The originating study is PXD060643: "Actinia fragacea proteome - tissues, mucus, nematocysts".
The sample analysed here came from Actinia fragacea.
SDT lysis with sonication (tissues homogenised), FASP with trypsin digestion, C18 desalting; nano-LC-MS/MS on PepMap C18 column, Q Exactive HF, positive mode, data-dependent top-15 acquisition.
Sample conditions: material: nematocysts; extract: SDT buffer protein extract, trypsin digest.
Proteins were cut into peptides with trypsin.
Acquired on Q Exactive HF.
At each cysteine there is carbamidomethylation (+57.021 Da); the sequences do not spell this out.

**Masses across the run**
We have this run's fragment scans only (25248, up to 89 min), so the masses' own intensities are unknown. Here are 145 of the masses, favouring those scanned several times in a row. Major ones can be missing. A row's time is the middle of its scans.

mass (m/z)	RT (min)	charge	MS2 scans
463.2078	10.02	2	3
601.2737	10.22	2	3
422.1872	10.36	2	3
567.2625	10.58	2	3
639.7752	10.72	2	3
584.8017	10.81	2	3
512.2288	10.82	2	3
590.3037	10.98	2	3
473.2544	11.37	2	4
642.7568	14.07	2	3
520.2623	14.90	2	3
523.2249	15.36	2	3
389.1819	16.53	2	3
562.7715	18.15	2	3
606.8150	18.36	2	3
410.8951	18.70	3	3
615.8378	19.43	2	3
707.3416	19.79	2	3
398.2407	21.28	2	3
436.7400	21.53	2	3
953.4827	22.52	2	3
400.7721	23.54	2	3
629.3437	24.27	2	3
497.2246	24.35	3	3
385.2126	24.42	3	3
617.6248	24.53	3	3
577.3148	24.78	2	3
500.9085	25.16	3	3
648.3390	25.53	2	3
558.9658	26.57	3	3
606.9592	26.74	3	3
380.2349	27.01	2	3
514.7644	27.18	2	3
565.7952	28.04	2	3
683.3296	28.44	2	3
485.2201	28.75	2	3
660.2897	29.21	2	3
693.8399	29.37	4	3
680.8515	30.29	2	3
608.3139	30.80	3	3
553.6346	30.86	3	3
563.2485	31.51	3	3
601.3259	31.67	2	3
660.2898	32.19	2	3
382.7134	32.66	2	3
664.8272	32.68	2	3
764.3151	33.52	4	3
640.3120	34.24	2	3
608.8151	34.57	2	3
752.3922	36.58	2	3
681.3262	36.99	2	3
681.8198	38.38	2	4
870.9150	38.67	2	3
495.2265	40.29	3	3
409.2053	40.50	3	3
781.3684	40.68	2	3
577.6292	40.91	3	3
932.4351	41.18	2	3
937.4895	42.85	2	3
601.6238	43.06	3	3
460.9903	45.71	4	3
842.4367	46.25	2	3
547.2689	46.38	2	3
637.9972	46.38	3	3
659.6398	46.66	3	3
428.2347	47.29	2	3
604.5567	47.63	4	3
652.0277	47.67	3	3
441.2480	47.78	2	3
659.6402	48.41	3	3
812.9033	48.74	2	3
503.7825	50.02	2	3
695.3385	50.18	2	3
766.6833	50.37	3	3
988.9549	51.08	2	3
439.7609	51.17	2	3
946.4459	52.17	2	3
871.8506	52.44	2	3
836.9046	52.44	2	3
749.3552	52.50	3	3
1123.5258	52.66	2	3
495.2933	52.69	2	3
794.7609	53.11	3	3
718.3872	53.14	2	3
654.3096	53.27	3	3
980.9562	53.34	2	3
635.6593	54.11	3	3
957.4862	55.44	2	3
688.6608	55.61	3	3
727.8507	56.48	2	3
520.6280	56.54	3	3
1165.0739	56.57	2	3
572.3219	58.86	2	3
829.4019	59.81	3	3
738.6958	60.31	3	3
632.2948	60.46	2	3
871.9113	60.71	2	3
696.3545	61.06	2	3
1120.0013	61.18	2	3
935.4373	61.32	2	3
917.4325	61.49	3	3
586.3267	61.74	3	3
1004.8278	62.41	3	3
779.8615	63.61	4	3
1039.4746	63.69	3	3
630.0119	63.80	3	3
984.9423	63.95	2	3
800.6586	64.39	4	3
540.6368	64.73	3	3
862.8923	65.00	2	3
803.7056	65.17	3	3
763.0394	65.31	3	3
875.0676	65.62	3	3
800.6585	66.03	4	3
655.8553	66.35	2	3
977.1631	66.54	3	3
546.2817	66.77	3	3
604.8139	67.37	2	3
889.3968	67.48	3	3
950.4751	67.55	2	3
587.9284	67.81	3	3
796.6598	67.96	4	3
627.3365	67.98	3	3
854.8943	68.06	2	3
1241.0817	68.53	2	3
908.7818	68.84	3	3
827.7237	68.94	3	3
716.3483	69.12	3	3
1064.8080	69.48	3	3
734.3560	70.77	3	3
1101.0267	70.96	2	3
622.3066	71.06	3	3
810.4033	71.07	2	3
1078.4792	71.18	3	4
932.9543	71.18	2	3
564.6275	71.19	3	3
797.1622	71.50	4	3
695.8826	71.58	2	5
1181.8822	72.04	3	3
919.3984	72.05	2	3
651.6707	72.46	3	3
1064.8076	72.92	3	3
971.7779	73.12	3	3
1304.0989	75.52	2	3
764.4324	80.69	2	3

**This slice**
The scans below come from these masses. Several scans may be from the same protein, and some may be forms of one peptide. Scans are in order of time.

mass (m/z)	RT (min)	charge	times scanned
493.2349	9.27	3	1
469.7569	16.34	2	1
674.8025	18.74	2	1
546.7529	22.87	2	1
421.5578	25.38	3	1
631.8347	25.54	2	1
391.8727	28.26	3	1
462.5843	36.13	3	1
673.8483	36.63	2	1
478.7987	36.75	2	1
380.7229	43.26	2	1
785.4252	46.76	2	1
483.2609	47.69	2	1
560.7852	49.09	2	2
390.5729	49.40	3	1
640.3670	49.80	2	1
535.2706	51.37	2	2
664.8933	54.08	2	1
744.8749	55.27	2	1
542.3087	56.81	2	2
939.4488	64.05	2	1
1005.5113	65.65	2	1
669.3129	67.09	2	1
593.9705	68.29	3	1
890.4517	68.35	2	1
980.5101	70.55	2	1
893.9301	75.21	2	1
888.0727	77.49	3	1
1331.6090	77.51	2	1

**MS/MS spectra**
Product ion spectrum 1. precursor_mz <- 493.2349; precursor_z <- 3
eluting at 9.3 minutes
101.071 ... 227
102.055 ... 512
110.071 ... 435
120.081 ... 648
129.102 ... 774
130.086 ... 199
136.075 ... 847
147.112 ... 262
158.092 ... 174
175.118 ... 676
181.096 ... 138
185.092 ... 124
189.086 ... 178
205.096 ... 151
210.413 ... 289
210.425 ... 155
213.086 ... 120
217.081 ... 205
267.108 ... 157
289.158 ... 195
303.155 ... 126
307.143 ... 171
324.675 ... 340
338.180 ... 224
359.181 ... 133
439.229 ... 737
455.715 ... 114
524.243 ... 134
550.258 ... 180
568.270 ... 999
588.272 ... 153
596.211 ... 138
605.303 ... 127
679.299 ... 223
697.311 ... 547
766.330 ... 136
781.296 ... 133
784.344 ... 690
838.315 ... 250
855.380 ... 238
What each peak is: none made
Assignment: none found

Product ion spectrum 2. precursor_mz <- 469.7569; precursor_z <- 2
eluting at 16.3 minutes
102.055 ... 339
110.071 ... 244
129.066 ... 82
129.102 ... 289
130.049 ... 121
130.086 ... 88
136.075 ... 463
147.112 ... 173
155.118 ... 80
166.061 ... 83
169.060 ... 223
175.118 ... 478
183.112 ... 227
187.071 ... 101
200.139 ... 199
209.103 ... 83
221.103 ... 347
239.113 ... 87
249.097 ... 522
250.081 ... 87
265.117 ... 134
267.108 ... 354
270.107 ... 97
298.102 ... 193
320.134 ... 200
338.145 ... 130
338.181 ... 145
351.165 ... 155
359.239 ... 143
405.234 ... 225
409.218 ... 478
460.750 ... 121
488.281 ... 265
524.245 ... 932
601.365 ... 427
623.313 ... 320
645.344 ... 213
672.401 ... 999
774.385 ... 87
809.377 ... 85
What each peak is: 175.118 y1 +R; 359.239 y3 +AL; 488.281 y4 +E; 601.365 y5 +I; 672.401 y6 +A; 405.234 y7^2 +H; 267.108 b2 +EH; 338.145 b3 +A; 249.097 b2-H2O; 320.134 b3-H2O; 102.055 a1; 239.113 a2; 460.750 precursor-H2O^2; 209.103 internal HA; 110.071 imm. H
Assignment: EHAIEALR
Probability: 99%
Protein: 60S ribosomal protein L10-like (LOC116308881, A0A6P8J675, Actinia tenebrosa)
Probable co-eluting peptide: EGEVDAYR, 2+, precursor 469.72. Ions: 187.071 b2; 338.181 y2; 409.218 y3; 524.245 y4; 623.313 y5; 809.377 y7

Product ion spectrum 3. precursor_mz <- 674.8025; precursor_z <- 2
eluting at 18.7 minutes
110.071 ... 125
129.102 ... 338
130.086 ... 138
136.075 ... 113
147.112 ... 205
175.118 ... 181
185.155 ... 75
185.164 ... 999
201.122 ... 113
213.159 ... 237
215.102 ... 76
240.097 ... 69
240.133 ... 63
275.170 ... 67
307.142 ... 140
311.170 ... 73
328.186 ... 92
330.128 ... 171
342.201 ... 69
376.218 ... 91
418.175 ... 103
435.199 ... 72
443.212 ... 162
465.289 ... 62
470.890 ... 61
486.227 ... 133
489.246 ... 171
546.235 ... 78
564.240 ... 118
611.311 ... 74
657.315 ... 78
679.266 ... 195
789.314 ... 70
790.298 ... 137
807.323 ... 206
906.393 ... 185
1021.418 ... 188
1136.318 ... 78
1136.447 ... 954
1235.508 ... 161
What each peak is: 147.112 y1 +K; 307.142 y2 +C; 435.199 y3 +Q; 564.240 y4 +E; 679.266 y5 +D; 807.323 y6 +Q; 906.393 y7 +V; 1021.418 y8 +D; 1136.447 y9 +D; 1235.508 y10 +V; 213.159 b2 +IV; 328.186 b3 +D; 443.212 b4 +D; 129.102 y1-H2O; 130.086 y1-NH3; 418.175 y3-NH3; 546.235 y4-H2O; 789.314 y6-H2O; 790.298 y6-NH3; 185.164 a2; 215.102 internal VD; 330.128 internal VDD
Assignment: IVDDVQDEQCK
Probability: 90%
Protein: Voltage-dependent calcium channel subunit alpha-2/delta-3-like isoform X1 (LOC116306737, A0A6P8J5G1, Actinia tenebrosa)

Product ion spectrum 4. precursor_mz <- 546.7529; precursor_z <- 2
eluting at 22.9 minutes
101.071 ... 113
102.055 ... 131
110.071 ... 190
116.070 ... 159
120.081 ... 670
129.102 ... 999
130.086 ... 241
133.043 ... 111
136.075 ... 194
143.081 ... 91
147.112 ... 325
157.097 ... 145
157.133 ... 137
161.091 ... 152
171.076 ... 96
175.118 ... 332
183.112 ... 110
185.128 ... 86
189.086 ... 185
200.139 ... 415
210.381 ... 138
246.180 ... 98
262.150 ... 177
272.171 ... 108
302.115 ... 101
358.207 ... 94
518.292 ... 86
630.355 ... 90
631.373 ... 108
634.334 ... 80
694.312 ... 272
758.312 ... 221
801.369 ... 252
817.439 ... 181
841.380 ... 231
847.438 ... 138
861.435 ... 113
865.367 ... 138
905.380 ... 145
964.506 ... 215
What each peak is: 175.118 y1 +R; 262.150 y2 +S; 861.435 y7; 102.055 imm. E; 133.043 imm. C(cam)
Assignment: ACEEIIDSR
Probability: 55%
Other contenders: something else, 45%
Protein: ATPase family AAA domain-containing protein 2-like (LOC116295906, A0A6P8I4J6, Actinia tenebrosa), if the peptide is right

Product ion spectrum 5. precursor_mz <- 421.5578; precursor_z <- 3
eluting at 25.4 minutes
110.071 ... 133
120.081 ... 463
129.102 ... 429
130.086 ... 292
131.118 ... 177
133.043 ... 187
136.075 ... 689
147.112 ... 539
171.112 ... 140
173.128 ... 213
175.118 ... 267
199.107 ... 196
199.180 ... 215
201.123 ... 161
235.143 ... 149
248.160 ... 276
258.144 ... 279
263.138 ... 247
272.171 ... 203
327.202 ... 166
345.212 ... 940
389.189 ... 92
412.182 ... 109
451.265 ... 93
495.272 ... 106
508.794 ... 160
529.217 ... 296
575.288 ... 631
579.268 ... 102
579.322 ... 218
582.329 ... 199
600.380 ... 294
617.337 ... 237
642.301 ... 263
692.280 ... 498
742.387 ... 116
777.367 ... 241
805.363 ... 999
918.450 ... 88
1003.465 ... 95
What each peak is: 147.112 y1 +K; 248.160 y2 +T; 345.212 y3 +P; 495.272 y8^2; 575.288 y9^2 +C; 642.301 b5; 805.363 b6 +Y; 918.450 b7 +I; 129.102 y1-H2O; 130.086 y1-NH3; 327.202 y3-H2O; 777.367 a6; 171.112 internal PT-CO; 199.107 internal PT; 529.217 internal CRPD; 133.043 imm. C(cam); 136.075 imm. Y
Assignment: ICRPDYIPTK
Probability: 99%
Protein: Guanine nucleotide-binding protein subunit alpha-12-like (LOC116298423, A0A6P8I5V9, Actinia tenebrosa)

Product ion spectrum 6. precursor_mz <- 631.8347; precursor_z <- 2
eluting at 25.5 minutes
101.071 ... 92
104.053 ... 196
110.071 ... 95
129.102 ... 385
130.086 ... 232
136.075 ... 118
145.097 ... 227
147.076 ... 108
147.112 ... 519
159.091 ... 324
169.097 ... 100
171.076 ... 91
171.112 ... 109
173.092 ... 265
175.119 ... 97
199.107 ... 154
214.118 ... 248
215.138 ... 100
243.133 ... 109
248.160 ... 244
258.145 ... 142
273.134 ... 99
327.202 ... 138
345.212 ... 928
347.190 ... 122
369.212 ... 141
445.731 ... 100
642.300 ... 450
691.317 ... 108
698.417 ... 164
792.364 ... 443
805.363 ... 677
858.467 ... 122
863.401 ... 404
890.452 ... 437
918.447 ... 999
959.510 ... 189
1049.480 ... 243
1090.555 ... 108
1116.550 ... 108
The same neutral mass as scan 5, in a different charge state and at about the same time. Shared peaks include scan 5's b5, b6, b7, y1, y2 and y3.
What each peak is: 147.112 y1 +K; 248.160 y2 +T; 345.212 y3 +P; 642.300 b5; 805.363 b6 +Y; 918.447 b7 +I; 1116.550 b9 +PT; 129.102 y1-H2O; 130.086 y1-NH3; 327.202 y3-H2O; 890.452 a7; 171.112 internal PT-CO; 199.107 internal PT; 136.075 imm. Y
Assignment: ICRPDYIPTK
Probability: 99%
Protein: Guanine nucleotide-binding protein subunit alpha-12-like (LOC116298423, A0A6P8I5V9, Actinia tenebrosa)
Probable co-eluting peptide: VNWATNNQGMK, 2+, precursor 631.80. Ions: 214.118 b2; 691.317 y6; 792.364 y7; 863.401 y8; 1049.480 y9

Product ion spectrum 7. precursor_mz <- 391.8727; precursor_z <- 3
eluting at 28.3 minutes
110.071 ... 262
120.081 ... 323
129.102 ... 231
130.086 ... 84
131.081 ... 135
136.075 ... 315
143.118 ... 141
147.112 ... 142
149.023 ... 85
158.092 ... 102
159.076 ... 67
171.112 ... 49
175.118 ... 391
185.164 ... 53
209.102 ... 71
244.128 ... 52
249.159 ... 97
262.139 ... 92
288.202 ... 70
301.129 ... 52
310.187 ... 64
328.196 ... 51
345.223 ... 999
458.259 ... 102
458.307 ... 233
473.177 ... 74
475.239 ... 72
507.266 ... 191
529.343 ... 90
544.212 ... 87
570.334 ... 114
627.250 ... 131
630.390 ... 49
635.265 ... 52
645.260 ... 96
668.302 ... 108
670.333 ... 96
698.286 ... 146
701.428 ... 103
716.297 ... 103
What each peak is: 175.118 y1 +R; 288.202 y2 +I; 345.223 y3 +G; 458.307 y4 +I; 529.343 y5 +A; 630.390 y6 +T; 701.428 y7 +A; 473.177 b4; 544.212 b5 +A; 645.260 b6 +T; 716.297 b7 +A; 158.092 y1-NH3; 328.196 y3-NH3; 627.250 b6-H2O; 698.286 b7-H2O; 143.118 internal IG-CO; 171.112 internal IG; 209.102 internal HA; 244.128 internal ATA; 301.129 internal YH; 110.071 imm. H; 136.075 imm. Y
Assignment: DGYHATAIGIR
Probability: 99%
Protein: Uncharacterized protein LOC116306407 (LOC116306407, A0A6P8IYR6, Actinia tenebrosa)

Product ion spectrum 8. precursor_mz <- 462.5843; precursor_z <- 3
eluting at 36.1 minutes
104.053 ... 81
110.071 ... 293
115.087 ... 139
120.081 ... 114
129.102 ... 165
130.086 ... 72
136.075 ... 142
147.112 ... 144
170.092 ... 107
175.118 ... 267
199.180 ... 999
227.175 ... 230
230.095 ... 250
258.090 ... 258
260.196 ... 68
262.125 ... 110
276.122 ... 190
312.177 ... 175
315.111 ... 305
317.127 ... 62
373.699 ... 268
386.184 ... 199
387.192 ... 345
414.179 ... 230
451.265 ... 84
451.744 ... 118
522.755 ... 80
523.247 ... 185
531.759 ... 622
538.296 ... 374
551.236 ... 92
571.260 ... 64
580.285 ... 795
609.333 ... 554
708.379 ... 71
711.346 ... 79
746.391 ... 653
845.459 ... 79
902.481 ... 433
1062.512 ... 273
What each peak is: 175.118 y1 +R; 451.265 y3 +YI; 538.296 y4 +S; 609.333 y5 +A; 746.391 y6 +H; 373.699 y6^2; 845.459 y7 +V; 902.481 y8 +G; 451.744 y8^2; 1062.512 y9 +C; 531.759 y9^2; 580.285 y10^2 +P; 387.192 y10^3; 227.175 b2 +LL; 522.755 y9-H2O^2; 523.247 y9-NH3^2; 199.180 a2; 230.095 internal PC-CO; 258.090 internal PC; 315.111 internal PCG; 317.127 internal CGV; 414.179 internal PCGV; 551.236 internal PCGVH; 110.071 imm. H; 136.075 imm. Y
Assignment: LLPCGVHASYIR
Probability: 99%
Protein: 60S ribosomal protein L10-like (LOC116308881, A0A6P8J675, Actinia tenebrosa)

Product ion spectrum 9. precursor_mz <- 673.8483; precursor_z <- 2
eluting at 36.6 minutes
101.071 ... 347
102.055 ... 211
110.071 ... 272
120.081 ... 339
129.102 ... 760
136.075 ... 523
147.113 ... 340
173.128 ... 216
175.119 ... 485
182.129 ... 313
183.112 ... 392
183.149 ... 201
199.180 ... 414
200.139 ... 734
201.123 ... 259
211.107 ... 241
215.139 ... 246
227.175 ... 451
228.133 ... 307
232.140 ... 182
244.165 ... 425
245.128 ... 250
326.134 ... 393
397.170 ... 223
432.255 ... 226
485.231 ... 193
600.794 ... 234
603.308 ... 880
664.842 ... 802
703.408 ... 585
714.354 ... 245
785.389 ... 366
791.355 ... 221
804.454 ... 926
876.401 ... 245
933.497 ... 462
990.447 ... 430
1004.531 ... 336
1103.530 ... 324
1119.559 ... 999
What each peak is: 175.119 y1 +R; 232.140 y2 +G; 432.255 y4 +SI; 703.408 y7 +GTL; 804.454 y8 +T; 933.497 y9 +E; 1004.531 y10 +A; 1119.559 y11 +D; 228.133 b2 +QV; 211.107 b2-NH3; 326.134 b3-NH3; 397.170 b4-NH3; 101.071 a1; 200.139 a2; 664.842 precursor-H2O^2; 173.128 internal LS-CO; 183.112 internal LS-H2O; 201.123 internal LS; 215.139 internal TL; 102.055 imm. E
Assignment: QVDAETGTLSIGR
Probability: 99%
Protein: Cytosolic purine 5'-nucleotidase-like isoform X1 (LOC116297906, A0A6P8IBD1, Actinia tenebrosa)

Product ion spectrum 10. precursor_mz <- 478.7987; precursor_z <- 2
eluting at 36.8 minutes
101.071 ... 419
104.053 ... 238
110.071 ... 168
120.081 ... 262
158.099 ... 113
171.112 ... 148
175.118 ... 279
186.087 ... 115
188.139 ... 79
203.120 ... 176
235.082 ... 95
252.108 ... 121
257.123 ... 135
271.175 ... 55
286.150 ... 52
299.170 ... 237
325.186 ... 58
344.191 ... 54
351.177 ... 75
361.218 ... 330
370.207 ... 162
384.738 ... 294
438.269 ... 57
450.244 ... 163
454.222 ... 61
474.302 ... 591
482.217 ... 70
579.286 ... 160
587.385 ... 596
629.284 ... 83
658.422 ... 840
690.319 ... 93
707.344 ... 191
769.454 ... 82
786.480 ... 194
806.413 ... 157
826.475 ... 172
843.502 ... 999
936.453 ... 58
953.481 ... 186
What each peak is: 175.118 y1 +R; 361.218 y3 +SV; 474.302 y4 +I; 587.385 y5 +I; 658.422 y6 +A; 786.480 y7 +Q; 843.502 y8 +G; 171.112 b2 +IG; 299.170 b3 +Q; 370.207 b4 +A; 344.191 y3-NH3; 769.454 y7-NH3; 384.738 y7-H2O^2; 826.475 y8-NH3; 271.175 a3; 186.087 internal GQ; 257.123 internal GQA; 101.071 imm. Q
Assignment: IGQAIISVR
Probability: 99%
Protein: 60S ribosomal protein L10-like (LOC116308881, A0A6P8J675, Actinia tenebrosa)

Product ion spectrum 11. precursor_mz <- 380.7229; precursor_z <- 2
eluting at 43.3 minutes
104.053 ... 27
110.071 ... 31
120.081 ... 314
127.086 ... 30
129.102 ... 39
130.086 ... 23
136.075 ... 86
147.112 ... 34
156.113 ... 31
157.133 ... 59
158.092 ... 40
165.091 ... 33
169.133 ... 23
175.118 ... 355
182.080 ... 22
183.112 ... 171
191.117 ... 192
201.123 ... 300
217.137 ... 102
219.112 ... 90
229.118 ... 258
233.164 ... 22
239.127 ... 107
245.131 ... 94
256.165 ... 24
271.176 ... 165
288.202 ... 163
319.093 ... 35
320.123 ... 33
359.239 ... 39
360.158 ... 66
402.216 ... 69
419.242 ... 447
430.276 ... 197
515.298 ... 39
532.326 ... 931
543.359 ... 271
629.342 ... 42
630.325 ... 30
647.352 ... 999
What each peak is: none made
Assignment: no peptide assigned

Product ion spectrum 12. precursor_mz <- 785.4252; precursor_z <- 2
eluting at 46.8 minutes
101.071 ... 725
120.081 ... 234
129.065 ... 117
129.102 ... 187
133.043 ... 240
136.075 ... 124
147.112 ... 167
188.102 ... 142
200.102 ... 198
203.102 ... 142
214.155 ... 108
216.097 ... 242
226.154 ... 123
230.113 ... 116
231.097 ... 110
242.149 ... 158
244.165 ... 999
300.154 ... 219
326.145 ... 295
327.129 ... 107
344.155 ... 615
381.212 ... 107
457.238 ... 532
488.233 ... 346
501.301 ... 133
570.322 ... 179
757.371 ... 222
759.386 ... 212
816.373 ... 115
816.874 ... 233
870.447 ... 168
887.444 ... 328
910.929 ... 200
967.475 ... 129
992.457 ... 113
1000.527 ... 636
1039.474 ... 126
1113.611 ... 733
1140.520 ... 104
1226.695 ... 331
What each peak is: 147.112 y1 +K; 244.165 y2 +P; 501.301 y5 +SGI; 759.386 y7 +EE; 887.444 y8 +Q; 1000.527 y9 +L; 1113.611 y10 +I; 1226.695 y11 +I; 216.097 b2 +NT; 344.155 b3 +Q; 457.238 b4 +I; 570.322 b5 +I; 129.102 y1-H2O; 226.154 y2-H2O; 326.145 b3-H2O; 327.129 b3-NH3; 188.102 a2; 214.155 internal QI-CO; 230.113 internal TQ; 242.149 internal QI; 101.071 imm. Q
Assignment: NTQIILQEESGIPK
Probability: 99%
Protein: methylmalonyl-CoA mutase (LOC116299207, A0A6P8I564, Actinia tenebrosa)

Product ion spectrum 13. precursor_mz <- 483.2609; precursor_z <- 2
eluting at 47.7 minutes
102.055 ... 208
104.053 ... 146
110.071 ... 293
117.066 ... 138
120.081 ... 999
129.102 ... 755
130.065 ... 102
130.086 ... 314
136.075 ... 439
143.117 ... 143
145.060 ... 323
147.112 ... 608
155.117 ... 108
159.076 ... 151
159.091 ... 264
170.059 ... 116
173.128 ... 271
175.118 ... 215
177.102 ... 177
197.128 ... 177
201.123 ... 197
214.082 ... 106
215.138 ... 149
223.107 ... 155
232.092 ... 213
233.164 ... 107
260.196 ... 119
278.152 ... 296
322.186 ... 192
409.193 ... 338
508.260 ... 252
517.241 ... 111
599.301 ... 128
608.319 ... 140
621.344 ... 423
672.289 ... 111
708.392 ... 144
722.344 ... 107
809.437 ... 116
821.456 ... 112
What each peak is: 147.112 y1 +K; 278.152 y2 +M; 409.193 y3 +M; 508.260 y4 +V; 621.344 y5 +L; 821.456 y7 +SL; 145.060 b2 +SG; 232.092 b3 +S; 129.102 y1-H2O; 130.086 y1-NH3; 214.082 b3-H2O; 117.066 a2; 104.053 imm. M
Assignment: SGSLLVMMK
Probability: 99%
Protein: Calcyclin-binding protein (LOC116299389, A0A6P8I7D9, Actinia tenebrosa)

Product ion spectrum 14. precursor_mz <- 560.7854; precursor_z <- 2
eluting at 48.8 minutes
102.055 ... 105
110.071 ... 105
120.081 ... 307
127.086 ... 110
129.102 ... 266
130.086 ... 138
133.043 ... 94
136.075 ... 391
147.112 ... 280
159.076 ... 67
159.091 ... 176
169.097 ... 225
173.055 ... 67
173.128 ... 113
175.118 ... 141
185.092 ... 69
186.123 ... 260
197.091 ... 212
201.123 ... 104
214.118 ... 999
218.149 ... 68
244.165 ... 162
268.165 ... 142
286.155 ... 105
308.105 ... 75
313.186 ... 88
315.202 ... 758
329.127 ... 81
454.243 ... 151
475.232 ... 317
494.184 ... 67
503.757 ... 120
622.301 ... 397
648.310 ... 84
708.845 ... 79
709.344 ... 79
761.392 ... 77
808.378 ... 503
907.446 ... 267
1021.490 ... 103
What each peak is: 147.112 y1 +K; 218.149 y2 +A; 315.202 y3 +P; 475.232 y4 +C; 622.301 y5 +F; 808.378 y6 +W; 907.446 y7 +V; 1021.490 y8 +N; 214.118 b2 +VN; 313.186 b3 +V; 129.102 y1-H2O; 130.086 y1-NH3; 201.123 y2-NH3; 197.091 b2-NH3; 186.123 a2; 169.097 internal PA; 286.155 internal VW; 308.105 internal FC; 329.127 internal CPA; 494.184 internal WFC; 120.081 imm. F; 133.043 imm. C(cam); 159.091 imm. W
Assignment: VNVWFCPAK
Probability: 99%
Protein: Uncharacterized protein LOC116290232 (LOC116290232, A0A6P8H9G2, Actinia tenebrosa)

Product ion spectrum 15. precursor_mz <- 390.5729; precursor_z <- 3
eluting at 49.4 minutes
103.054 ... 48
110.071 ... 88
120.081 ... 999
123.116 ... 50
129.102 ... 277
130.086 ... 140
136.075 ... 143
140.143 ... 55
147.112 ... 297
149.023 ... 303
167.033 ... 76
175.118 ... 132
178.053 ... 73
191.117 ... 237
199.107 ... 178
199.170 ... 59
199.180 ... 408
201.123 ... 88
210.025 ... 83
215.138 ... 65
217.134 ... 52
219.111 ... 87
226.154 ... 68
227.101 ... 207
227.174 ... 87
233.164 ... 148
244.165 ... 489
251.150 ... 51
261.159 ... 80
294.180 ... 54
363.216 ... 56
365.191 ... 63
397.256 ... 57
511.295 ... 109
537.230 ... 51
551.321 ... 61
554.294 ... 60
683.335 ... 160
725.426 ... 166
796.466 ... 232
What each peak is: 147.112 y1 +K; 397.256 y3 +HL; 511.295 y4 +N; 725.426 y6 +TL; 363.216 y6^2; 796.466 y7 +A; 227.174 b2 +LL; 129.102 y1-H2O; 130.086 y1-NH3; 199.180 a2; 191.117 internal FA-CO; 215.138 internal TL; 219.111 internal FA; 233.164 internal LF-CO; 251.150 internal HL; 261.159 internal LF; 365.191 internal LNH; 110.071 imm. H; 120.081 imm. F
Assignment: LLFATLNHLK
Probability: 99%
Protein: Protein unc-93 homolog A-like (LOC116289671, A0A6P8HIR2, Actinia tenebrosa)

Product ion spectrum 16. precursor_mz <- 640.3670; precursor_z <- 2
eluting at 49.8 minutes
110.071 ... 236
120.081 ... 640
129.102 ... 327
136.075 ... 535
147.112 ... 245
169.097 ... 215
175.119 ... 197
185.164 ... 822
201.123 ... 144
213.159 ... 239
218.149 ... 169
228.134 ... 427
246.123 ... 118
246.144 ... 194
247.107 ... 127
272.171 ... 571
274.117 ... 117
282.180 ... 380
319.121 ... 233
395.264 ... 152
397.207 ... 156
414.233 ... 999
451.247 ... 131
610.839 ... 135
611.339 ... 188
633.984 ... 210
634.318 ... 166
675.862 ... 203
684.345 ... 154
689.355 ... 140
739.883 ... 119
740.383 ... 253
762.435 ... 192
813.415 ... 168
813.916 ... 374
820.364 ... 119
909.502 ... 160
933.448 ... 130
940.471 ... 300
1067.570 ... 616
What each peak is: 147.112 y1 +K; 762.435 y8; 909.502 y9 +F; 1067.570 y11 +GT; 213.159 b2 +VI; 129.102 y1-H2O; 185.164 a2; 120.081 imm. F
Assignment: VIGTFSGIASTVK
Probability: 90%
Protein: LOW QUALITY PROTEIN: signal recognition particle receptor subunit alpha-like isoform X1 (LOC116295319, A0A6P8HUK7, Actinia tenebrosa)

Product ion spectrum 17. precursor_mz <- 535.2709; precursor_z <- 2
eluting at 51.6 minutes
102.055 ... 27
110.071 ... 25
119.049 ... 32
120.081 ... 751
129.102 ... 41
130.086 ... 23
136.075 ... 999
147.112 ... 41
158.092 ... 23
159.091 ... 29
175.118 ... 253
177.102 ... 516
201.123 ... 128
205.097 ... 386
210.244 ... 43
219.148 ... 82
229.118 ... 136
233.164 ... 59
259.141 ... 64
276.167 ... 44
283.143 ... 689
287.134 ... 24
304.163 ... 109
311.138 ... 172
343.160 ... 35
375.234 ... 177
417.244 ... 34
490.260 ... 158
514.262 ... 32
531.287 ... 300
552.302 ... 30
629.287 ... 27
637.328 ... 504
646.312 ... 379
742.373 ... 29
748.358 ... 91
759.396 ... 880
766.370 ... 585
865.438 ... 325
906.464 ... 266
What each peak is: 175.118 y1 +R; 304.163 y2 +E; 417.244 y3 +L; 531.287 y4 +N; 646.312 y5 +D; 759.396 y6 +L; 906.464 y7 +F; 311.138 b2 +YF; 766.370 b6; 158.092 y1-NH3; 287.134 y2-NH3; 514.262 y4-NH3; 629.287 y5-NH3; 742.373 y6-NH3; 748.358 b6-H2O; 283.143 a2; 201.123 internal LD-CO; 229.118 internal LD; 343.160 internal LDN; 102.055 imm. E; 120.081 imm. F; 136.075 imm. Y
Assignment: YFLDNLER
Probability: 99%
Protein: Guanine nucleotide-binding protein subunit alpha-12-like (LOC116298423, A0A6P8I5V9, Actinia tenebrosa)
Probable co-eluting peptide: GFVEFDVTR, 2+, precursor 535.27. Ions: 205.097 b2; 276.167 y2; 375.234 y3; 490.260 y4; 637.328 y5; 865.438 y7

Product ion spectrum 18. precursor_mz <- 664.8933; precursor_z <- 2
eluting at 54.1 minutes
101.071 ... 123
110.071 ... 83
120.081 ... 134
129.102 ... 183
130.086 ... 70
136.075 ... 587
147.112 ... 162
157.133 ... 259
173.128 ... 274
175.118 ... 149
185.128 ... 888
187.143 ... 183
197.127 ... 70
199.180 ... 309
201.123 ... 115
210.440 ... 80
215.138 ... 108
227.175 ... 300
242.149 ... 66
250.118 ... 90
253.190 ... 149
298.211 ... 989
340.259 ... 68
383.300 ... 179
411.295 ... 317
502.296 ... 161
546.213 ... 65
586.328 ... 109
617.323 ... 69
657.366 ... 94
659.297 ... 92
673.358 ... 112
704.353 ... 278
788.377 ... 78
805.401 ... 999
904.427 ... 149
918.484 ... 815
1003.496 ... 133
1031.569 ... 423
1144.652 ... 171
What each peak is: 147.112 y1 +K; 502.296 y4 +NQI; 617.323 y5 +D; 704.353 y6 +S; 805.401 y7 +T; 918.484 y8 +I; 1031.569 y9 +L; 1144.652 y10 +L; 185.128 b2 +IA; 298.211 b3 +L; 411.295 b4 +L; 129.102 y1-H2O; 130.086 y1-NH3; 788.377 y7-NH3; 157.133 a2; 383.300 a4; 187.143 internal IT-CO; 197.127 internal IT-H2O; 199.180 internal LL-CO; 215.138 internal IT; 227.175 internal LL; 242.149 internal QI; 340.259 internal LLI; 101.071 imm. Q
Assignment: IALLITSDNQIK
Probability: 99%
Protein: Uncharacterized protein LOC116301202 (LOC116301202, A0A6P8IGY1, Actinia tenebrosa)

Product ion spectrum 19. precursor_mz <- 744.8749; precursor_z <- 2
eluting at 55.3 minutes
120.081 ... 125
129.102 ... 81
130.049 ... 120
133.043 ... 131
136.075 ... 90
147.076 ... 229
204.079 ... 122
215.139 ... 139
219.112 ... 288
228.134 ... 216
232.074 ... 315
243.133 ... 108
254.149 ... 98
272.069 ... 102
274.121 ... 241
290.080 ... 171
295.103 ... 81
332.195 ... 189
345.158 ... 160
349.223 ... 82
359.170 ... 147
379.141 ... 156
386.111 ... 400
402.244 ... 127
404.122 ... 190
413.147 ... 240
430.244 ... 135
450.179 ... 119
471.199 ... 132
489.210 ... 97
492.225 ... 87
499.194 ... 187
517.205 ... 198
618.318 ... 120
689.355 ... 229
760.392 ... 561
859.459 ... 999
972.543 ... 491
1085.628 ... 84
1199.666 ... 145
What each peak is: 402.244 y3 +NIR; 618.318 y5 +TD; 689.355 y6 +A; 760.392 y7 +A; 859.459 y8 +V; 972.543 y9 +I; 1085.628 y10 +L; 1199.666 y11 +N; 290.080 b2 +EC; 404.122 b3 +N; 517.205 b4 +L; 272.069 b2-H2O; 386.111 b3-H2O; 499.194 b4-H2O; 489.210 a4; 228.134 internal NL; 133.043 imm. C(cam)
Assignment: ECNLIVAATDNIR
Probability: 99%
Protein: Uncharacterized protein LOC116301202 (LOC116301202, A0A6P8IGY1, Actinia tenebrosa)

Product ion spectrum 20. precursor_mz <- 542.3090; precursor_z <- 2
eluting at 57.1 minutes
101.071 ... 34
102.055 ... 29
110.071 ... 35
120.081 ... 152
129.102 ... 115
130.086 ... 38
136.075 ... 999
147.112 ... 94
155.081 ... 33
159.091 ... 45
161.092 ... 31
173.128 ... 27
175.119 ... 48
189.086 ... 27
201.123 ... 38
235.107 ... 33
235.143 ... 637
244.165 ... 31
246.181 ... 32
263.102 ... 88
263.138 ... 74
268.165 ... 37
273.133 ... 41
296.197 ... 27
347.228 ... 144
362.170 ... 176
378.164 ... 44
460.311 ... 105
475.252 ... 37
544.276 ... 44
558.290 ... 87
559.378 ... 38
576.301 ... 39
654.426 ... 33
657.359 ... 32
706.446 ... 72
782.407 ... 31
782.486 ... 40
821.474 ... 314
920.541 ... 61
What each peak is: 147.112 y1 +K; 246.181 y2 +V; 347.228 y3 +T; 460.311 y4 +I; 559.378 y5 +V; 706.446 y6 +F; 821.474 y7 +D; 920.541 y8 +V; 263.138 b2 +YV; 378.164 b3 +D; 129.102 y1-H2O; 130.086 y1-NH3; 235.143 a2; 173.128 internal TV-CO; 201.123 internal TV; 235.107 internal DF-CO; 263.102 internal DF; 362.170 internal VDF; 475.252 internal DFVI; 120.081 imm. F; 136.075 imm. Y
Assignment: YVDFVITVK
Probability: 99%
Protein: Skeletal aspartic acid-rich protein 2-like isoform X1 (LOC116300756, A0A6P8IFK8, Actinia tenebrosa)

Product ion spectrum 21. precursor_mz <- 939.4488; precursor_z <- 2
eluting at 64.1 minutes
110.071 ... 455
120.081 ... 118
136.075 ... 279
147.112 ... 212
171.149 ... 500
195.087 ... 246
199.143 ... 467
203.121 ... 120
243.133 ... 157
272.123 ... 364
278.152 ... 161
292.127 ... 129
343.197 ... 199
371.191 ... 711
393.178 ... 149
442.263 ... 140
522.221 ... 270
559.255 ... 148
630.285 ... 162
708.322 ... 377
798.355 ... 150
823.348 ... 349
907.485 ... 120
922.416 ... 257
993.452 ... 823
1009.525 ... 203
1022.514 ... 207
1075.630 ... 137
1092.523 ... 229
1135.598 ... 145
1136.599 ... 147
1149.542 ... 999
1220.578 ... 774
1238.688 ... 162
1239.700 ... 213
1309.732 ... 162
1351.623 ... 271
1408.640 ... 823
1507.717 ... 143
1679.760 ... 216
What each peak is: 147.112 y1 +K; 278.152 y2 +M; 393.178 y3 +D; 522.221 y4 +E; 708.322 y6 +SV; 823.348 y7 +D; 922.416 y8 +V; 993.452 y9 +A; 1092.523 y10 +V; 1149.542 y11 +G; 1220.578 y12 +A; 1351.623 y13 +M; 1408.640 y14 +G; 1507.717 y15 +V; 1679.760 y17 +GD; 199.143 b2 +VV; 371.191 b4 +GD; 171.149 a2; 343.197 a4; 272.123 internal VGD
Assignment: VVGDVGMAGVAVDSVEDMK
Probability: 99%
Protein: methylmalonyl-CoA mutase (LOC116299207, A0A6P8I564, Actinia tenebrosa)

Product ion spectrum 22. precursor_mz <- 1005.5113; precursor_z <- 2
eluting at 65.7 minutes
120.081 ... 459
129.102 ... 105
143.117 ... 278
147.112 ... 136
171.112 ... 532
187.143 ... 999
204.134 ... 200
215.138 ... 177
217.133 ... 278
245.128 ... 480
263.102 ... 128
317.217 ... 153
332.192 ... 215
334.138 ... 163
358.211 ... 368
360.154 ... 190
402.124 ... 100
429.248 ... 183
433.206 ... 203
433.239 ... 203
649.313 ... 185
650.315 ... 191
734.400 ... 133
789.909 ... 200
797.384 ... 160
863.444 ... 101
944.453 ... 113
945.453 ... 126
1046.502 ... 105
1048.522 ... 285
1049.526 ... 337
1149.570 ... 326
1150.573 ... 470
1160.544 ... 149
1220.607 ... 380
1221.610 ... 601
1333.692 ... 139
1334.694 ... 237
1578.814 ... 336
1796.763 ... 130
What each peak is: 147.112 y1 +K; 317.217 y3 +GL; 734.400 y7; 863.444 y8 +E; 1048.522 y10 +GQ; 1149.570 y11 +T; 1220.607 y12 +A; 1333.692 y13 +L; 171.112 b2 +VA; 433.206 b4 +FD; 129.102 y1-H2O; 143.117 a2; 334.138 internal AFD; 358.211 internal PFL; 360.154 internal FDP; 429.248 internal PFLA; 433.239 internal FLAT; 120.081 imm. F; 1049.526 y10 13C
Assignment: VAFDPFLATGQESTTQGLK
Probability: 99%
Protein: Uncharacterized protein LOC116290232 (LOC116290232, A0A6P8H9G2, Actinia tenebrosa)

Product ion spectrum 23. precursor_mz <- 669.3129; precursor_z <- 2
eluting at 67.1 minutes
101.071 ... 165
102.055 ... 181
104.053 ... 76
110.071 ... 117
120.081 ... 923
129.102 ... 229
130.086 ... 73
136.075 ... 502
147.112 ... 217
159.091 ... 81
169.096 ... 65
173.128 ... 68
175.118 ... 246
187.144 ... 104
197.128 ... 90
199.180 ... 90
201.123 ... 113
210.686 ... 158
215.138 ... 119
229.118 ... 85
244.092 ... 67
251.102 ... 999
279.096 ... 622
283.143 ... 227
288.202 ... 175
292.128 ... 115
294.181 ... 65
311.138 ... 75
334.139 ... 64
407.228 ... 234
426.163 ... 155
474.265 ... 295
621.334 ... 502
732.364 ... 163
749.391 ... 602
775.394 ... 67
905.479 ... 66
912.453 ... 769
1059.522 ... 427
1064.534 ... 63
What each peak is: 175.118 y1 +R; 288.202 y2 +L; 474.265 y4 +GE; 621.334 y5 +F; 749.391 y6 +Q; 912.453 y7 +Y; 1059.522 y8 +F; 279.096 b2 +DY; 426.163 b3 +F; 732.364 y6-NH3; 251.102 a2; 283.143 internal YF-CO; 292.128 internal YQ; 311.138 internal YF; 334.139 internal FGE; 101.071 imm. Q; 102.055 imm. E; 120.081 imm. F; 136.075 imm. Y
Assignment: DYFYQFGELR
Probability: 99%
Protein: Pre-mRNA-splicing factor RBM22 (LOC116296755, A0A6P8I6M4, Actinia tenebrosa)

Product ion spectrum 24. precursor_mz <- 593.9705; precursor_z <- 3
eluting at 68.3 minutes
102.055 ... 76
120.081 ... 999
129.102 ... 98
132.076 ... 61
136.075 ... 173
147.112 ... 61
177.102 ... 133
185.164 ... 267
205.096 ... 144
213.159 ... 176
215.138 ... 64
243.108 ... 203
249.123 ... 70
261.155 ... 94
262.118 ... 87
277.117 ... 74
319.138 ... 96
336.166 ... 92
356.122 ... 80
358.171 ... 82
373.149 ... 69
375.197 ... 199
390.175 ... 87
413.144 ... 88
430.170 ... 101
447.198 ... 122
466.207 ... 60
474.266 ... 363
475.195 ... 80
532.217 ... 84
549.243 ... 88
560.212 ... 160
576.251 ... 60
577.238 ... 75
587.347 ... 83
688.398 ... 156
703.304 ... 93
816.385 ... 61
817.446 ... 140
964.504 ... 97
What each peak is: 147.112 y1 +K; 261.155 y2 +N; 375.197 y3 +N; 474.266 y4 +V; 587.347 y5 +I; 688.398 y6 +T; 817.446 y7 +E; 964.504 y8 +F; 213.159 b2 +LV; 703.304 b6; 816.385 b7 +I; 129.102 y1-H2O; 358.171 y3-NH3; 185.164 a2; 215.138 internal TI; 249.123 internal FE-CO; 277.117 internal FE; 475.195 internal SCNI; 102.055 imm. E; 120.081 imm. F
Assignment: LVESCNIFETIVNNK
Probability: 99%
Protein: Guanine nucleotide-binding protein subunit alpha-12-like (LOC116298423, A0A6P8I5V9, Actinia tenebrosa)

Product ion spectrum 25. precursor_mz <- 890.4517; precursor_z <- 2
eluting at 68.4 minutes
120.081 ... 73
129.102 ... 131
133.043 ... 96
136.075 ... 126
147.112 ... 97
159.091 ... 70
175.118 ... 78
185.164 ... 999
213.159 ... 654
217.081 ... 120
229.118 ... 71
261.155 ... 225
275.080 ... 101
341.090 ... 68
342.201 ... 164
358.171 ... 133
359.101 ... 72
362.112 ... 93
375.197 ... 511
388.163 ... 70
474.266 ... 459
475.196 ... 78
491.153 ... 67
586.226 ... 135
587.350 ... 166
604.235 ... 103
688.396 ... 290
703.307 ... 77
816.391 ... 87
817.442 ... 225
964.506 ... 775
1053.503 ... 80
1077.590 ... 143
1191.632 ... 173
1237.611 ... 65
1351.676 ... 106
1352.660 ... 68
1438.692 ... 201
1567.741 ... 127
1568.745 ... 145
The same neutral mass as scan 24, in a different charge state and at about the same time. The peaks in common include scan 24's y1, y2, y3, y4, y5, y6, y7 and y8.
What each peak is: 147.112 y1 +K; 261.155 y2 +N; 375.197 y3 +N; 474.266 y4 +V; 587.350 y5 +I; 688.396 y6 +T; 817.442 y7 +E; 964.506 y8 +F; 1077.590 y9 +I; 1191.632 y10 +N; 1438.692 y12 +SC; 1567.741 y13 +E; 213.159 b2 +LV; 342.201 b3 +E; 703.307 b6 +SCN; 816.391 b7 +I; 129.102 y1-H2O; 358.171 y3-NH3; 185.164 a2; 217.081 internal ES; 229.118 internal VE; 275.080 internal CN; 362.112 internal SCN; 388.163 internal CNI; 475.196 internal SCNI; 491.153 internal ESCN; 120.081 imm. F; 133.043 imm. C(cam); 1568.745 y13 13C
Assignment: LVESCNIFETIVNNK
Probability: 99%
Protein: Guanine nucleotide-binding protein subunit alpha-12-like (LOC116298423, A0A6P8I5V9, Actinia tenebrosa)

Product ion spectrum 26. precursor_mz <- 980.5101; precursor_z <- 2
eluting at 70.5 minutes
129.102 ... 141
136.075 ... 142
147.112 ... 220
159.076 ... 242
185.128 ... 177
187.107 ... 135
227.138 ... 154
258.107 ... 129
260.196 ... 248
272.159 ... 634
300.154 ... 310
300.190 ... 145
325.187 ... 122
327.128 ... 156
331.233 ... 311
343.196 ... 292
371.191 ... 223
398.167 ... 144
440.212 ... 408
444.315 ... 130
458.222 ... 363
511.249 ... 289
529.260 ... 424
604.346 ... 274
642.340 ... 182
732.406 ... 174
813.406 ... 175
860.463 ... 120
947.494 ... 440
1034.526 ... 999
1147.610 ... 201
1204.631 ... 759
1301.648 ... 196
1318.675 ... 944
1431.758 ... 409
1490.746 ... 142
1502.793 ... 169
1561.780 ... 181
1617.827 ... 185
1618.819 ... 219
What each peak is: none made
Assignment: unassigned

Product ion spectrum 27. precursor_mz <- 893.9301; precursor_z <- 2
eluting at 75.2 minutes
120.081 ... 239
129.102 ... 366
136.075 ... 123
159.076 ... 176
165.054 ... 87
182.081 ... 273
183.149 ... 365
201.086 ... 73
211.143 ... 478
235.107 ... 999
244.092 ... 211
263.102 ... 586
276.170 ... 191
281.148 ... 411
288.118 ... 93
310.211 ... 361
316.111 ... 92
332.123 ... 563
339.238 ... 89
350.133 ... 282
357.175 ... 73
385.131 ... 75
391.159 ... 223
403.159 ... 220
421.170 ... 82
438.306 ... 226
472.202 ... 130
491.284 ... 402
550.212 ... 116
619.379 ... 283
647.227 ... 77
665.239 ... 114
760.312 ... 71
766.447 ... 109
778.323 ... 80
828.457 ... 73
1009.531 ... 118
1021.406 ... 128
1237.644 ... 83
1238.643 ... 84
What each peak is: 182.081 y1 +Y; 281.148 y2 +V; 491.284 y4 +PI; 619.379 y5 +K; 766.447 y6 +F; 1009.531 y8 +NE; 1237.644 y10 +DL; 263.102 b2 +DF; 350.133 b3 +S; 421.170 b4 +A; 550.212 b5 +E; 665.239 b6 +D; 778.323 b7 +L; 1021.406 b9 +NE; 332.123 b3-H2O; 403.159 b4-H2O; 647.227 b6-H2O; 760.312 b7-H2O; 235.107 a2; 159.076 internal SA; 183.149 internal PI-CO; 201.086 internal AE; 211.143 internal PI; 244.092 internal NE; 276.170 internal FK; 288.118 internal SAE; 310.211 internal PIV; 316.111 internal AED; 339.238 internal KPI; 357.175 internal LNE; 391.159 internal NEF; 438.306 internal KPIV; 472.202 internal EDLN; 120.081 imm. F; 136.075 imm. Y; 1238.643 y10 13C
Assignment: DFSAEDLNEFKPIVY
Probability: 99%
Protein: Guanine nucleotide-binding protein subunit alpha-12-like (LOC116298423, A0A6P8I5V9, Actinia tenebrosa)

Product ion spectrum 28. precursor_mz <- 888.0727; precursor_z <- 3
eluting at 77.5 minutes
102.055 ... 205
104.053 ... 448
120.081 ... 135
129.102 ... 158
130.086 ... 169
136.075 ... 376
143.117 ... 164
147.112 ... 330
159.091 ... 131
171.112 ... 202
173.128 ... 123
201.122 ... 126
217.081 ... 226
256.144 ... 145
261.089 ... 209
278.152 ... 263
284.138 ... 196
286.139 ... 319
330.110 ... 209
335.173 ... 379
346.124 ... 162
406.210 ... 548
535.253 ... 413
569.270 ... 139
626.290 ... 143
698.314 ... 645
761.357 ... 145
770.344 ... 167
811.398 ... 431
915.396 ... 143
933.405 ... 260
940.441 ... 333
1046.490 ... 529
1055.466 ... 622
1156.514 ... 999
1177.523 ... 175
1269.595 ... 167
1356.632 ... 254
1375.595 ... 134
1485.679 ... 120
What each peak is: 147.112 y1 +K; 278.152 y2 +M; 335.173 y3 +G; 406.210 y4 +A; 535.253 y5 +E; 698.314 y6 +Y; 811.398 y7 +L; 940.441 y8 +E; 1055.466 y9 +D; 1156.514 y10 +T; 1269.595 y11 +L; 1356.632 y12 +S; 1485.679 y13 +E; 171.112 b2 +VA; 286.139 b3 +D; 569.270 b5 +PW; 626.290 b6 +G; 770.344 b8 +GS; 1177.523 b11 +FLM(ox); 129.102 y1-H2O; 130.086 y1-NH3; 1375.595 b13-H2O; 143.117 a2; 173.128 internal SL-CO; 201.122 internal SL; 217.081 internal ES; 256.144 internal PW-CO; 284.138 internal PW; 346.124 internal TDE; 102.055 imm. E; 104.053 imm. M; 120.081 imm. F; 136.075 imm. Y; 159.091 imm. W
Assignment: VADPWGGSFLM(ox)ESLTDELYEAGMK
Probability: 90%
Other contenders: VADPW(ox)GGSFLMESLTDELYEAGMK, 10%
Protein: methylmalonyl-CoA mutase (LOC116299207, A0A6P8I564, Actinia tenebrosa)

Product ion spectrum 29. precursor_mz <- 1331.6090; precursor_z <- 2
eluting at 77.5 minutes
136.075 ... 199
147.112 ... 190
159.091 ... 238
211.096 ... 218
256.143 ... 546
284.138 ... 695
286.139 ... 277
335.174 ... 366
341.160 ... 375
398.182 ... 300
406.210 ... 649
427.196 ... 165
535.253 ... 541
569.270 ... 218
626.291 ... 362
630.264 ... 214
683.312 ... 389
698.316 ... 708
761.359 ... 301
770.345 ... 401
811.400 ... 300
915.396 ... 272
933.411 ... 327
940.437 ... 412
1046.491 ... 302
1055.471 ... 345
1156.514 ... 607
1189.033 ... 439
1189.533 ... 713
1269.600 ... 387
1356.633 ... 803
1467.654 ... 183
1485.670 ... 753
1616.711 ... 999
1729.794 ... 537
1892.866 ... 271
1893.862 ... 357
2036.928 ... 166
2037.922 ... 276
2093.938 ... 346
The same neutral mass as scan 28, in a different charge state and at about the same time. Recurring here: that scan's y6, y7, y8, y9, y10, y11, y12 and y13.
What each peak is: 147.112 y1 +K; 335.174 y3 +GM; 406.210 y4 +A; 535.253 y5 +E; 698.316 y6 +Y; 811.400 y7 +L; 940.437 y8 +E; 1055.471 y9 +D; 1156.514 y10 +T; 1269.600 y11 +L; 1356.633 y12 +S; 1485.670 y13 +E; 1892.866 y16 +FLM(ox); 2036.928 y18 +GS; 2093.938 y19 +G; 1189.033 y21^2 +PW; 286.139 b3 +VAD; 569.270 b5 +PW; 626.291 b6 +G; 683.312 b7 +G; 770.345 b8 +S; 1467.654 y13-H2O; 256.143 internal PW-CO; 284.138 internal PW; 341.160 internal PWG; 398.182 internal PWGG; 136.075 imm. Y; 159.091 imm. W; 1189.533 y21^2 13C; 1893.862 y16 13C; 2037.922 y18 13C
Assignment: VADPWGGSFLM(ox)ESLTDELYEAGMK
Probability: 65%
Other contenders: VADPW(ox)GGSFLMESLTDELYEAGMK, 30%
Protein: methylmalonyl-CoA mutase (LOC116299207, A0A6P8I564, Actinia tenebrosa)

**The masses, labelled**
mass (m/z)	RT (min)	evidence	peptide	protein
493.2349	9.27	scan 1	no label	-
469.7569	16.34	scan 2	EHAIEALR	60S ribosomal protein L10-like (A0A6P8J675)
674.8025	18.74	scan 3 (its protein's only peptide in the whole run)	IVDDVQDEQCK	Voltage-dependent calcium channel subunit alpha-2/delta-3-like isoform X1 (A0A6P8J5G1) (rests on one peptide)
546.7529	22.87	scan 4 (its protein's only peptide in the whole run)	ACEEIIDSR (uncertain)	ATPase family AAA domain-containing protein 2-like (A0A6P8I4J6), if the peptide is right (rests on one peptide)
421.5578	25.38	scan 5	ICRPDYIPTK	Guanine nucleotide-binding protein subunit alpha-12-like (A0A6P8I5V9)
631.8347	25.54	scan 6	ICRPDYIPTK	Guanine nucleotide-binding protein subunit alpha-12-like (A0A6P8I5V9)
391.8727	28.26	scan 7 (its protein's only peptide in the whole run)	DGYHATAIGIR	Uncharacterized protein LOC116306407 (A0A6P8IYR6) (rests on one peptide)
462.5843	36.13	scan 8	LLPCGVHASYIR	60S ribosomal protein L10-like (A0A6P8J675)
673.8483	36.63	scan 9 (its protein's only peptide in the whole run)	QVDAETGTLSIGR	Cytosolic purine 5'-nucleotidase-like isoform X1 (A0A6P8IBD1) (rests on one peptide)
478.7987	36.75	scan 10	IGQAIISVR	60S ribosomal protein L10-like (A0A6P8J675)
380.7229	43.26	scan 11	no label	-
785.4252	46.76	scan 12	NTQIILQEESGIPK	methylmalonyl-CoA mutase (A0A6P8I564)
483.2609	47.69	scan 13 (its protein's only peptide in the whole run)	SGSLLVMMK	Calcyclin-binding protein (A0A6P8I7D9) (rests on one peptide)
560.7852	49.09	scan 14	VNVWFCPAK	Uncharacterized protein LOC116290232 (A0A6P8H9G2)
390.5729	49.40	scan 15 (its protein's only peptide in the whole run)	LLFATLNHLK	Protein unc-93 homolog A-like (A0A6P8HIR2) (rests on one peptide)
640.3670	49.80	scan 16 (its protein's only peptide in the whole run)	VIGTFSGIASTVK	LOW QUALITY PROTEIN: signal recognition particle receptor subunit alpha-like isoform X1 (A0A6P8HUK7) (rests on one peptide)
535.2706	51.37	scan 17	YFLDNLER	Guanine nucleotide-binding protein subunit alpha-12-like (A0A6P8I5V9)
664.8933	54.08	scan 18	IALLITSDNQIK	Uncharacterized protein LOC116301202 (A0A6P8IGY1)
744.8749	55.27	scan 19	ECNLIVAATDNIR	Uncharacterized protein LOC116301202 (A0A6P8IGY1)
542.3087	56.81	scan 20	YVDFVITVK	Skeletal aspartic acid-rich protein 2-like isoform X1 (A0A6P8IFK8)
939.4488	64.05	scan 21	VVGDVGMAGVAVDSVEDMK	methylmalonyl-CoA mutase (A0A6P8I564)
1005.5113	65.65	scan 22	VAFDPFLATGQESTTQGLK	Uncharacterized protein LOC116290232 (A0A6P8H9G2)
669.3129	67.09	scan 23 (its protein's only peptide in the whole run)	DYFYQFGELR	Pre-mRNA-splicing factor RBM22 (A0A6P8I6M4) (rests on one peptide)
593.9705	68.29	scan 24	LVESCNIFETIVNNK	Guanine nucleotide-binding protein subunit alpha-12-like (A0A6P8I5V9)
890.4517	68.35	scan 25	LVESCNIFETIVNNK	Guanine nucleotide-binding protein subunit alpha-12-like (A0A6P8I5V9)
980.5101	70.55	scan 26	no label	-
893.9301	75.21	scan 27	DFSAEDLNEFKPIVY	Guanine nucleotide-binding protein subunit alpha-12-like (A0A6P8I5V9)
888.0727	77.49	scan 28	VADPWGGSFLM(ox)ESLTDELYEAGMK (site uncertain)	methylmalonyl-CoA mutase (A0A6P8I564)
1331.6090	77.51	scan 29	VADPWGGSFLM(ox)ESLTDELYEAGMK (site uncertain)	methylmalonyl-CoA mutase (A0A6P8I564)

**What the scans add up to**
- Scans 2, 8 and 10: 3 peptides of 60S ribosomal protein L10-like (LOC116308881, A0A6P8J675, Actinia tenebrosa). These scans cover residues 131-139, 146-153 and 190-201 of its 214 residues.
- Scans 5, 6, 17, 24, 25 and 27: 4 peptides of Guanine nucleotide-binding protein subunit alpha-12-like (LOC116298423, A0A6P8I5V9, Actinia tenebrosa). These scans cover residues 63-77, 158-175 and 247-261 of its 358 residues.
- Scans 12, 21, 28 and 29: 3 peptides of methylmalonyl-CoA mutase (LOC116299207, A0A6P8I564, Actinia tenebrosa). These scans cover residues 148-166 and 402-439 of its 746 residues.
- Scans 14 and 22: 2 peptides of Uncharacterized protein LOC116290232 (LOC116290232, A0A6P8H9G2, Actinia tenebrosa). These scans cover residues 118-136 and 142-150 of its 236 residues.
- Scans 18 and 19: 2 peptides of Uncharacterized protein LOC116301202 (LOC116301202, A0A6P8IGY1, Actinia tenebrosa). These scans cover residues 98-109 and 239-251 of its 431 residues.